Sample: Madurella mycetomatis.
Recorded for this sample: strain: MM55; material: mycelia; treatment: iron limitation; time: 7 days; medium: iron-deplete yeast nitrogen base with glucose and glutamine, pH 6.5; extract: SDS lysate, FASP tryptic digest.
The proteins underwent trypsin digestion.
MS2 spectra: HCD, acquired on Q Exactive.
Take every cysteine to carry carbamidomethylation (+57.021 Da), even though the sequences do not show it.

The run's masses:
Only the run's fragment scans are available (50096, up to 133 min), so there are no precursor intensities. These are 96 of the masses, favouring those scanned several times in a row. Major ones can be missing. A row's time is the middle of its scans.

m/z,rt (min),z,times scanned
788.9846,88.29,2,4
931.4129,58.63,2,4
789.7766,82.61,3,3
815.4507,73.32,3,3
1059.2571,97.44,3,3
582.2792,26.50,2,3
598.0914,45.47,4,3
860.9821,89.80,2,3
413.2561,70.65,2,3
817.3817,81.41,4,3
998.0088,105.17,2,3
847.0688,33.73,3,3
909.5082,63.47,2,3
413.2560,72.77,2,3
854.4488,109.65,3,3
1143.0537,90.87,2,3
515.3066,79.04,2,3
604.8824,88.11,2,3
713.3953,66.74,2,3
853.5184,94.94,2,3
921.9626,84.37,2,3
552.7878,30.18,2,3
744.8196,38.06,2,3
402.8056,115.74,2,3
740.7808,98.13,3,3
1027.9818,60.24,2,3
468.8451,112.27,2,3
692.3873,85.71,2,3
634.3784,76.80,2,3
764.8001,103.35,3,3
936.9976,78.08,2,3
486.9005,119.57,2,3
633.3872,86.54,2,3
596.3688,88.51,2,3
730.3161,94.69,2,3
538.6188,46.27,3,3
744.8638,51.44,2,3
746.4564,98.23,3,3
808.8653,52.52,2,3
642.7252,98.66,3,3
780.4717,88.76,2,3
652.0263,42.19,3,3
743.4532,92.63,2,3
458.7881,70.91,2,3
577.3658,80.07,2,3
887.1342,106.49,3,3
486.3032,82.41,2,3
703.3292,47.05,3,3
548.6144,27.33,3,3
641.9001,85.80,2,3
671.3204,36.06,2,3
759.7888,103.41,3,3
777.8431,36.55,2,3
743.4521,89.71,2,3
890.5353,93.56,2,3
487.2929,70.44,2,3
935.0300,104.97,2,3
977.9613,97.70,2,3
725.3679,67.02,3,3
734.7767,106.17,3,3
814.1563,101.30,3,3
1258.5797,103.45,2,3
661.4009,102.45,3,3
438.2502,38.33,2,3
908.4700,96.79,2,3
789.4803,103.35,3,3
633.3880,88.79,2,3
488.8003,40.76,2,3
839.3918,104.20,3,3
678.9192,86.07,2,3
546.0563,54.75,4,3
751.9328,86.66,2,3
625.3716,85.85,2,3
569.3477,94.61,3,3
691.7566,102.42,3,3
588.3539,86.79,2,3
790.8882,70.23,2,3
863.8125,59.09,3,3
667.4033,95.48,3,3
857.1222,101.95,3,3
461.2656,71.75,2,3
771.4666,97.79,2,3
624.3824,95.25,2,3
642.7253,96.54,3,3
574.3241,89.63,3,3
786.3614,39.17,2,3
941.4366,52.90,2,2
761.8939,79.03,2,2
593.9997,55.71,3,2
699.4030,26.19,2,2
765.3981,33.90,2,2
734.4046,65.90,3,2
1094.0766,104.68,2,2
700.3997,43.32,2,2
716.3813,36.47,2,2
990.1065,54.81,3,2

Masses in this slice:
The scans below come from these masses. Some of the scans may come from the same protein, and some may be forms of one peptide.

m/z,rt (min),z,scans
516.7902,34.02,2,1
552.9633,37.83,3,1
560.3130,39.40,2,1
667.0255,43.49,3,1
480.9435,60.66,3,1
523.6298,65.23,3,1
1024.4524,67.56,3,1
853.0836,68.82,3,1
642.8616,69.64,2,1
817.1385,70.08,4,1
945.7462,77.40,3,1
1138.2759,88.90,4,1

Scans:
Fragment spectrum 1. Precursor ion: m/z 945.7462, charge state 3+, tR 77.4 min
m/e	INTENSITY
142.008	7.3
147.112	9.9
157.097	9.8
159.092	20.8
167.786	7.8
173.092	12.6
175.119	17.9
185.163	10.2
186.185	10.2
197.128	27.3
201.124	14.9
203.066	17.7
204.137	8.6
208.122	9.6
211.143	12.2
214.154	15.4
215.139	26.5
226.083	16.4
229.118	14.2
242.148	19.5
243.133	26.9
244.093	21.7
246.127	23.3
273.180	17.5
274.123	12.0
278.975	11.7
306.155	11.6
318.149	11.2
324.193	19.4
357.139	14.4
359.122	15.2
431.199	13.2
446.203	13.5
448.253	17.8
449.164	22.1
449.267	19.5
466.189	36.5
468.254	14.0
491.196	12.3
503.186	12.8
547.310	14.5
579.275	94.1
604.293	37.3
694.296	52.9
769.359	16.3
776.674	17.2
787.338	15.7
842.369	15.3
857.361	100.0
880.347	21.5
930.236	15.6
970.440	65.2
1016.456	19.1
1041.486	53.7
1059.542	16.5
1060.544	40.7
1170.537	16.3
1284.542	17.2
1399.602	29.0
Top candidate: QLVENSDETFCIDNEALYDICMR
Est. probability: 0.99
Protein: Tubulin beta chain (MMYC01_208387, A0A175W1F8)
Ion assignments: 175.119: y1 | 306.155: y2 | 466.189: y3 | 579.275: y4 | 694.296: y5 | 857.361: y6 | 970.440: y7 | 1041.486: y8 | 1170.537: y9 | 1399.602: y11 | 242.148: b2 | 1016.456: b9 | 449.164: y3-NH3 | 324.193: b3-NH3 | 214.154: a2 | 201.124: VE-CO internal | 203.066: SD internal | 226.083: EN-H2O internal | 229.118: VE internal | 244.093: EN internal | 246.127: CI-CO internal | 274.123: CI internal | 359.122: DNE internal

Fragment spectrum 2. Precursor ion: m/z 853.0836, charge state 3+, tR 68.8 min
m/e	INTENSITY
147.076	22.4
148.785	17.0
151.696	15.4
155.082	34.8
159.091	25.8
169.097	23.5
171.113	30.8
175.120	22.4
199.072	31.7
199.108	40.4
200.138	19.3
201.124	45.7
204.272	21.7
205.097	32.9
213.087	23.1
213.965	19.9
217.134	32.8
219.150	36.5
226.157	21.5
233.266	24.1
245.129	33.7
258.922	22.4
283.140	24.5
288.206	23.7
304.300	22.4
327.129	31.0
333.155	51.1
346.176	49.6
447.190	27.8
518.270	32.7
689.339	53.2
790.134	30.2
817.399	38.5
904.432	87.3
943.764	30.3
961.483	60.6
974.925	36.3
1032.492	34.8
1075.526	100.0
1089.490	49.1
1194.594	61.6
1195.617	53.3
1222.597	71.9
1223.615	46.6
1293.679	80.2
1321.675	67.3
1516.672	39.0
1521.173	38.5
Top candidate: FGQLFRPDNFVFGQSGAGNNWAK
Est. probability: 0.99
Protein: Tubulin beta chain (MMYC01_208387, A0A175W1F8)
Ion assignments: 518.270: y4 | 689.339: y6 | 817.399: y8 | 904.432: y9 | 1032.492: y10 | 1089.490: y11 | 205.097: b2 | 333.155: b3 | 961.483: b8 | 1075.526: b9 | 1222.597: b10 | 1321.675: b11 | 200.138: y2-H2O | 201.124: y2-NH3 | 1293.679: a11 | 213.087: PD internal | 327.129: PDN internal | 159.091: imm. W

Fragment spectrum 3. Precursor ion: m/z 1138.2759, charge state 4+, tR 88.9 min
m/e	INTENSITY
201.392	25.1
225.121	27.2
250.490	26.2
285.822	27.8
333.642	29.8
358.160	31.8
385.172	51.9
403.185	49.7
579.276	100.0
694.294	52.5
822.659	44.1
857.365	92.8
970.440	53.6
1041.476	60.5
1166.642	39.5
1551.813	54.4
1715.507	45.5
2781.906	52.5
Top candidate: VSDTVVEPYNATLSVHQLVENSDETFCIDNEALYDICMR via the M+3 peak
Est. probability: 0.55
Also possible: another sequence or form (confidence 0.45)
Protein: Tubulin beta chain (MMYC01_208387, A0A175W1F8), if the peptide is right
Ion assignments: 579.276: y4 | 694.294: y5 | 857.365: y6 | 970.440: y7 | 1041.476: y8 | 403.185: b4 | 385.172: b4-H2O

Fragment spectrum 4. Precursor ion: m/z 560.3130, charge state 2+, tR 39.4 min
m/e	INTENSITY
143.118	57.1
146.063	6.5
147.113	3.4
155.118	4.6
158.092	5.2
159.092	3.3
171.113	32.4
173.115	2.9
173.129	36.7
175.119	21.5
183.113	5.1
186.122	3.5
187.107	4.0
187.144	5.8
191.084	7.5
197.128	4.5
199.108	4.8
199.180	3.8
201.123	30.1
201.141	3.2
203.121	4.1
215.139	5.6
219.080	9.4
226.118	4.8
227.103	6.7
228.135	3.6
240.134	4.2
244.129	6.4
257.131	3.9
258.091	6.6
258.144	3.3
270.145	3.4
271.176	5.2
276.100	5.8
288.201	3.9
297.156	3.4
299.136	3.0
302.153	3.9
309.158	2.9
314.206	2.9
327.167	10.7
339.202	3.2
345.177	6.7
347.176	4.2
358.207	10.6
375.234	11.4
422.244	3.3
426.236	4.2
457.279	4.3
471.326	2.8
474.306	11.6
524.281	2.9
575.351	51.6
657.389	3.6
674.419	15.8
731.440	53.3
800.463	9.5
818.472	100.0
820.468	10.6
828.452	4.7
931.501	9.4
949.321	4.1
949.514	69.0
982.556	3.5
Top candidate: AVMSGVTVSLR
Est. probability: 0.99
Protein: Tubulin beta chain (MMYC01_208387, A0A175W1F8)
Ion assignments: 175.119: y1 | 288.201: y2 | 375.234: y3 | 474.306: y4 | 575.351: y5 | 674.419: y6 | 731.440: y7 | 818.472: y8 | 949.514: y9 | 171.113: b2 | 302.153: b3 | 158.092: y1-NH3 | 271.176: y2-NH3 | 358.207: y3-NH3 | 457.279: y4-NH3 | 657.389: y6-NH3 | 800.463: y8-H2O | 931.501: y9-H2O | 143.118: a2 | 173.129: VT-CO internal | 183.113: VT-H2O internal | 187.107: VS internal | 191.084: MS-CO internal | 201.123: VT internal | 219.080: MS internal | 226.118: SGV-H2O internal | 240.134: GVT-H2O internal | 244.129: SGV internal | 258.091: MSG-H2O internal | 258.144: GVT internal | 276.100: MSG internal | 345.177: SGVT internal

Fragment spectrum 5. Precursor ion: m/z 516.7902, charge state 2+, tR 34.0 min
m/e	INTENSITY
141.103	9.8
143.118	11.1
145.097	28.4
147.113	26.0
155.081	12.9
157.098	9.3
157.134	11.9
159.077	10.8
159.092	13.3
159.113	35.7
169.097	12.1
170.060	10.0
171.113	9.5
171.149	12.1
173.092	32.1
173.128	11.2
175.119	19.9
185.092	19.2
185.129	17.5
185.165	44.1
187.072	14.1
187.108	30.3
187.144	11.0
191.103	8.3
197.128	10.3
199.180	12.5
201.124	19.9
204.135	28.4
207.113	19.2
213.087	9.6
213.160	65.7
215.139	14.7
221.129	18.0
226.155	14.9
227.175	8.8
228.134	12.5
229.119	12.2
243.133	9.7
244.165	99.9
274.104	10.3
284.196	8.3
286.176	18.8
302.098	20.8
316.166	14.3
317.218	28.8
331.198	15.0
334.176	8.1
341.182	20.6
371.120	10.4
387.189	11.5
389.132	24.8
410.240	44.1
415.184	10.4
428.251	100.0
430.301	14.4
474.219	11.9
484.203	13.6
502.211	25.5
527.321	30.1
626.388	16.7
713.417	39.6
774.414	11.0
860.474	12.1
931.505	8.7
Top candidate: ATFSVVPSPK
Est. probability: 0.99
Protein: Tubulin beta chain (MMYC01_208387, A0A175W1F8)
Ion assignments: 147.113: y1 | 244.165: y2 | 331.198: y3 | 428.251: y4 | 527.321: y5 | 626.388: y6 | 713.417: y7 | 173.092: b2 | 226.155: y2-H2O | 410.240: y4-H2O | 155.081: b2-H2O | 145.097: a2 | 286.176: SVV internal | 316.166: FSV-H2O internal | 334.176: FSV internal

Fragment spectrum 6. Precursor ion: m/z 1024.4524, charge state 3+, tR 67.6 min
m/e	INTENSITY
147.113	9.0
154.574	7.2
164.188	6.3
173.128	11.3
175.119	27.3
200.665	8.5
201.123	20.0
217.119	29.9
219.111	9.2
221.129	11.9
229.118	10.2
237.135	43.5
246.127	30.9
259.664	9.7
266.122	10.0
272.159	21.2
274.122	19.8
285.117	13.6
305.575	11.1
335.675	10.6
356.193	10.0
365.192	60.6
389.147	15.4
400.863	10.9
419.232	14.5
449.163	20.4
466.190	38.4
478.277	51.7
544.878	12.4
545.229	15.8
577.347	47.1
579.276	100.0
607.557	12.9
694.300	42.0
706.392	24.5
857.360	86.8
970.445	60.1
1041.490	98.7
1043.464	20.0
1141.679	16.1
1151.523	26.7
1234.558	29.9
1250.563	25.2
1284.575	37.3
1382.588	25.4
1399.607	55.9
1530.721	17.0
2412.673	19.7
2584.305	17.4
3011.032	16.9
Against scan 1, this peptide measures about 236.12 Da heavier. Shared peaks include that scan's y1, y3, y4, y5, y6, y7, y8 and y11. Moved by the same mass: scan 1's b2 to 478.277 (b4 here).
Top candidate: VHQLVENSDETFCIDNEALYDICMR
Est. probability: 0.99
Protein: Tubulin beta chain (MMYC01_208387, A0A175W1F8)
Ion assignments: 175.119: y1 | 466.190: y3 | 579.276: y4 | 694.300: y5 | 857.360: y6 | 970.445: y7 | 1041.490: y8 | 1284.575: y10 | 1399.607: y11 | 237.135: b2 | 365.192: b3 | 478.277: b4 | 577.347: b5 | 706.392: b6 | 1151.523: b10 | 449.163: y3-NH3 | 1382.588: y11-NH3 | 1234.558: b11-H2O | 201.123: VE-CO internal | 229.118: VE internal | 246.127: CI-CO internal | 266.122: HQ internal | 274.122: CI internal | 389.147: CID internal

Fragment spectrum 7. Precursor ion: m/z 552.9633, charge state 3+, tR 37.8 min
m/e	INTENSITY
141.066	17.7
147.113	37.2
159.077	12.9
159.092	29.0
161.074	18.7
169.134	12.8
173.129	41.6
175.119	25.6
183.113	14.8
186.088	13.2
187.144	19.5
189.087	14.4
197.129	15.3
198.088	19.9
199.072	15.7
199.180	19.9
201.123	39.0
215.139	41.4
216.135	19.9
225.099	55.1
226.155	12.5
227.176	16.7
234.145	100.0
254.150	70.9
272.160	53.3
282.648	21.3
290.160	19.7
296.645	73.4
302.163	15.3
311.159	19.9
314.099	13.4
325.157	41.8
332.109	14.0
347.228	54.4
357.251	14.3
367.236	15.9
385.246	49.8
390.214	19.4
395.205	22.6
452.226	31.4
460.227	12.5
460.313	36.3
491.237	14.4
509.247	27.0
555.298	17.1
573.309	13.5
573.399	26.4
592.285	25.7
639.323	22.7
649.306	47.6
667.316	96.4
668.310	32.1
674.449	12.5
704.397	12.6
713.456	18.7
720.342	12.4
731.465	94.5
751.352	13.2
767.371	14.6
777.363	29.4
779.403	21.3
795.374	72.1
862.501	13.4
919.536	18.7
Top candidate: HSLGGGTGAGMGTLLISK
Est. probability: 0.99
Protein: Tubulin beta chain (MMYC01_208387, A0A175W1F8)
Ion assignments: 147.113: y1 | 234.145: y2 | 347.228: y3 | 460.313: y4 | 573.399: y5 | 674.449: y6 | 731.465: y7 | 862.501: y8 | 919.536: y9 | 225.099: b2 | 395.205: b4 | 452.226: b5 | 509.247: b6 | 667.316: b8 | 795.374: b10 | 216.135: y2-H2O | 713.456: y7-H2O | 491.237: b6-H2O | 592.285: b7-H2O | 296.645: b7-H2O^2 | 649.306: b8-H2O | 325.157: b8-H2O^2 | 720.342: b9-H2O | 777.363: b10-H2O | 639.323: a8 | 141.066: GT-H2O internal | 159.077: GT internal | 173.129: SL-CO internal | 183.113: SL-H2O internal | 186.088: GAG internal | 187.144: TL-CO internal | 197.129: TL-H2O internal | 199.180: LL-CO internal | 201.123: SL internal | 215.139: TL internal | 227.176: LL internal | 254.150: GTL-H2O internal | 272.160: GTL internal | 385.246: GTLL internal

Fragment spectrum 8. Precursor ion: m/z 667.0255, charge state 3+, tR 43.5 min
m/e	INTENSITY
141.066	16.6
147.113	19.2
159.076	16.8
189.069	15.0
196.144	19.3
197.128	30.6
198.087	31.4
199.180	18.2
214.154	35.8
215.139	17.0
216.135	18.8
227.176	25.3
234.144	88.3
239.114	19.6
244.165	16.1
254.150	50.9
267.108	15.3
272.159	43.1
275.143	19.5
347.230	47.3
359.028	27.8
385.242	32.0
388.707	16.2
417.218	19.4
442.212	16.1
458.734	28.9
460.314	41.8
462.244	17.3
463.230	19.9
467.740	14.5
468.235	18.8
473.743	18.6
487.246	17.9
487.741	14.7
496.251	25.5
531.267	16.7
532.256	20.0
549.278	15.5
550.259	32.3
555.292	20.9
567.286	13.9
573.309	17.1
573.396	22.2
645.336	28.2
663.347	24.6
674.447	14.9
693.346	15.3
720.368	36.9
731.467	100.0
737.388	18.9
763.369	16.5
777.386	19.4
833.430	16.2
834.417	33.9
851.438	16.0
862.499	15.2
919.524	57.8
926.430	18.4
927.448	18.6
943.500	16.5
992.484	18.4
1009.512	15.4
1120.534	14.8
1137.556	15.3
Compared with scan 7, this peptide measures about 342.19 Da heavier. Shared peaks include that scan's y2, y3, y4, y5, y6, y7, y8 and y9. Moved by the same mass: that scan's b2 to 567.286 (b5 here), b4 to 737.388 (b7 here), b6 to 851.438 (b9 here), b8 to 1009.512 (b11 here), b10 to 1137.556 (b13 here).
Top candidate: QITHSLGGGTGAGMGTLLISK
Est. probability: 0.99
Protein: Tubulin beta chain (MMYC01_208387, A0A175W1F8)
Ion assignments: 147.113: y1 | 234.144: y2 | 347.230: y3 | 460.314: y4 | 573.396: y5 | 674.447: y6 | 731.467: y7 | 862.499: y8 | 919.524: y9 | 567.286: b5 | 737.388: b7 | 851.438: b9 | 1009.512: b11 | 1137.556: b13 | 216.135: y2-H2O | 462.244: b4-H2O | 463.230: b4-NH3 | 549.278: b5-H2O | 550.259: b5-NH3 | 275.143: b5-H2O^2 | 663.347: b6-NH3 | 720.368: b7-NH3 | 777.386: b8-NH3 | 388.707: b8-H2O^2 | 833.430: b9-H2O | 834.417: b9-NH3 | 417.218: b9-H2O^2 | 467.740: b10-H2O^2 | 468.235: b10-NH3^2 | 992.484: b11-NH3 | 496.251: b11-H2O^2 | 532.256: b12-NH3^2 | 1120.534: b13-NH3 | 214.154: a2 | 141.066: GT-H2O internal | 159.076: GT internal | 189.069: GM internal | 197.128: IT-H2O internal | 199.180: LL-CO internal | 215.139: IT internal | 227.176: LL internal | 239.114: TH internal | 254.150: GTL-H2O internal | 272.159: GTL internal | 385.242: GTLL internal

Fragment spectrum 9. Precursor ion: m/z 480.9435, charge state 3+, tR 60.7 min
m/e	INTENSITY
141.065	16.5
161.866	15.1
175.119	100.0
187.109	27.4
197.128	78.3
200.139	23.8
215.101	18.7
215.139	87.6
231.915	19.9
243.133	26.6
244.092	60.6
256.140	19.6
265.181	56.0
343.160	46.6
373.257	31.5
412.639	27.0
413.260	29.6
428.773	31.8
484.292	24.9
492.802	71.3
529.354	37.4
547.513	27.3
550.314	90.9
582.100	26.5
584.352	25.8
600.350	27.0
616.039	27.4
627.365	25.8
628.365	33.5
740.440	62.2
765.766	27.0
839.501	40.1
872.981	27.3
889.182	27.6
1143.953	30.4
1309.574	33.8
Top candidate: ELVDQVLDVVRR
Est. probability: 0.99
Protein: Tubulin beta chain (MMYC01_208387, A0A175W1F8)
Ion assignments: 175.119: y1 | 529.354: y4 | 265.181: y4^2 | 428.773: y7^2 | 492.802: y8^2 | 550.314: y9^2 | 243.133: b2 | 413.260: y3-NH3 | 627.365: y5-NH3 | 740.440: y6-NH3 | 839.501: y7-NH3 | 484.292: y8-NH3^2 | 215.139: a2 | 187.109: VD-CO internal | 215.101: VD internal | 244.092: DQ internal | 343.160: VDQ internal

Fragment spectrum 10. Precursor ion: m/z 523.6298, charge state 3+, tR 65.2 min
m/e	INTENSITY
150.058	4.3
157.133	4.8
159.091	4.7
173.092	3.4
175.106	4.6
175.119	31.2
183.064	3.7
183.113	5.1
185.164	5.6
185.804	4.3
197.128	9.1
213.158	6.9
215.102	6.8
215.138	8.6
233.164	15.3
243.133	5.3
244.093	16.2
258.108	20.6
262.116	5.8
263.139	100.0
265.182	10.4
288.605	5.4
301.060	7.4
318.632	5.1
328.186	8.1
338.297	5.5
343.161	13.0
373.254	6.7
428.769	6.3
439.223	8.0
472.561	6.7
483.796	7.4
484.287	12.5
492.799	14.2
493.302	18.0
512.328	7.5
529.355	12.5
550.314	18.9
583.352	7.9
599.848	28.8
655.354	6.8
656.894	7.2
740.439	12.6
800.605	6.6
Compared with scan 9, this peptide measures about 128.06 Da heavier. Shared peaks include scan 9's y1, y4, y4^2, y7^2, y8^2 and y9^2.
Top candidate: GAELVDQVLDVVRR
Est. probability: 0.99
Protein: Tubulin beta chain (MMYC01_208387, A0A175W1F8)
Ion assignments: 175.119: y1 | 529.355: y4 | 265.182: y4^2 | 428.769: y7^2 | 492.799: y8^2 | 550.314: y9^2 | 599.848: y10^2 | 258.108: b3 | 512.328: y4-NH3 | 740.439: y6-NH3 | 483.796: y8-H2O^2 | 484.287: y8-NH3^2 | 328.186: LVD internal | 343.161: VDQ internal

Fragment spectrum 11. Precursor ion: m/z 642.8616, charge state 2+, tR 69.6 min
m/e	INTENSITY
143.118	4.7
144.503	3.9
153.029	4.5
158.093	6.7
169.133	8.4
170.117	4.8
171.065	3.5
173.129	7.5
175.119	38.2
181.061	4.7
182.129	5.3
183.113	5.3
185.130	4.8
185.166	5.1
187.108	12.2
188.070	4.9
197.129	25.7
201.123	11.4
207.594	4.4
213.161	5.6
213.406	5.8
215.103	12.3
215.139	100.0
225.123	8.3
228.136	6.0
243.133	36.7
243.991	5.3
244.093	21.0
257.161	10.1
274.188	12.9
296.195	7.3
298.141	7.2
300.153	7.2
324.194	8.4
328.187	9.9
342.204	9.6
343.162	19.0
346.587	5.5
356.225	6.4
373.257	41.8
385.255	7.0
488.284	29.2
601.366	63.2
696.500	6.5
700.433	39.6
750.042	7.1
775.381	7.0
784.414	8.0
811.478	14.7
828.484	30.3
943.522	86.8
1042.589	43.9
Against scan 9, the neutral mass is about 156.10 Da lighter. Recurring here: that scan's b2 and y1. Moved by the same mass: that scan's y4 to 373.257 (y3 here).
Top candidate: ELVDQVLDVVR
Est. probability: 0.99
Protein: Tubulin beta chain (MMYC01_208387, A0A175W1F8)
Ion assignments: 175.119: y1 | 274.188: y2 | 373.257: y3 | 488.284: y4 | 601.366: y5 | 700.433: y6 | 828.484: y7 | 943.522: y8 | 1042.589: y9 | 243.133: b2 | 342.204: b3 | 158.093: y1-NH3 | 257.161: y2-NH3 | 356.225: y3-NH3 | 811.478: y7-NH3 | 225.123: b2-H2O | 324.194: b3-H2O | 215.139: a2 | 185.166: LV-CO internal | 187.108: VD-CO internal | 213.161: LV internal | 215.103: VD internal | 228.136: QV internal | 244.093: DQ internal | 328.187: LVD internal | 343.162: VDQ internal

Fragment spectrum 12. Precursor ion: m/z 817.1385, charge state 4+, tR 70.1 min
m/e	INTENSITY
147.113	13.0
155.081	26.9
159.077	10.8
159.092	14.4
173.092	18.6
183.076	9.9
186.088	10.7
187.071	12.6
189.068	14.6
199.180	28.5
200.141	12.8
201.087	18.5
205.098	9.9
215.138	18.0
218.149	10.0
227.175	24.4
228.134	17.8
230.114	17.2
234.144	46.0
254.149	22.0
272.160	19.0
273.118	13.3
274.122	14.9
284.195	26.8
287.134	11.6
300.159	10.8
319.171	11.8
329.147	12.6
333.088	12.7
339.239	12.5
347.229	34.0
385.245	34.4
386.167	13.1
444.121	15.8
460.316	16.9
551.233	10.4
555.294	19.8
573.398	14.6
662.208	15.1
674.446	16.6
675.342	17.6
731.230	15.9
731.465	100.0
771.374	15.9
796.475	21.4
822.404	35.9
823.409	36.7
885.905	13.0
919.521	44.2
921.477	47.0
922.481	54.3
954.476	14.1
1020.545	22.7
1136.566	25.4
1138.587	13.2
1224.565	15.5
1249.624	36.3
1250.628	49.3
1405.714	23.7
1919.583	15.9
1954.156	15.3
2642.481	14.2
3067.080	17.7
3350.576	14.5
Compared with scan 8, this peptide measures about 1266.47 Da heavier. The peaks in common include that scan's y1, y2, y3, y4, y5, y6, y7 and y9.
Top candidate: EAEGCDCLQGFQITHSLGGGTGAGMGTLLISK
Est. probability: 0.90
Protein: Tubulin beta chain (MMYC01_208387, A0A175W1F8)
Ion assignments: 147.113: y1 | 234.144: y2 | 347.229: y3 | 460.316: y4 | 573.398: y5 | 674.446: y6 | 731.465: y7 | 919.521: y9 | 201.087: b2 | 662.208: b6 | 183.076: b2-H2O | 173.092: a2 | 186.088: GAG internal | 228.134: LGG internal | 230.114: TGA internal | 254.149: GTL-H2O internal | 272.160: GTL internal | 273.118: GGGT internal | 287.134: GTGA internal | 333.088: GCD internal | 385.245: GTLL internal
Probably co-isolated: LLGVNDVVFGEVASGR (2+, m/z 816.44): 227.175: b2 | 284.195: b3 | 319.171: y3 | 675.342: y7 | 921.477: y9 | 1020.545: y10 | 1249.624: y12 | 1405.714: y14

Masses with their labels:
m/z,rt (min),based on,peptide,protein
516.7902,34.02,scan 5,ATFSVVPSPK,Tubulin beta chain (A0A175W1F8)
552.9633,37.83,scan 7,HSLGGGTGAGMGTLLISK,Tubulin beta chain (A0A175W1F8)
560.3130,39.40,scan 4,AVMSGVTVSLR,Tubulin beta chain (A0A175W1F8)
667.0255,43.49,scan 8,QITHSLGGGTGAGMGTLLISK,Tubulin beta chain (A0A175W1F8)
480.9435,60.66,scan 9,ELVDQVLDVVRR,Tubulin beta chain (A0A175W1F8)
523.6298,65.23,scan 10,GAELVDQVLDVVRR,Tubulin beta chain (A0A175W1F8)
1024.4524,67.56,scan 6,VHQLVENSDETFCIDNEALYDICMR,Tubulin beta chain (A0A175W1F8)
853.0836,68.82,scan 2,FGQLFRPDNFVFGQSGAGNNWAK,Tubulin beta chain (A0A175W1F8)
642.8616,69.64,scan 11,ELVDQVLDVVR,Tubulin beta chain (A0A175W1F8)
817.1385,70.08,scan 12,EAEGCDCLQGFQITHSLGGGTGAGMGTLLISK,Tubulin beta chain (A0A175W1F8)
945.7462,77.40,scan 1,QLVENSDETFCIDNEALYDICMR,Tubulin beta chain (A0A175W1F8)
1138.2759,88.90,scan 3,VSDTVVEPYNATLSVHQLVENSDETFCIDNEALYDICMR via the M+3 peak (uncertain),"Tubulin beta chain (A0A175W1F8), if the peptide is right"

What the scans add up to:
- Scans 1, 2, 4, 5, 6, 7, 8, 9, 10, 11 and 12: 11 peptides of Tubulin beta chain (MMYC01_208387, A0A175W1F8). These scans cover residues 81-103, 109-154, 165-174, 189-213 and 231-241 of its 447 residues. Scan 3 may belong here too.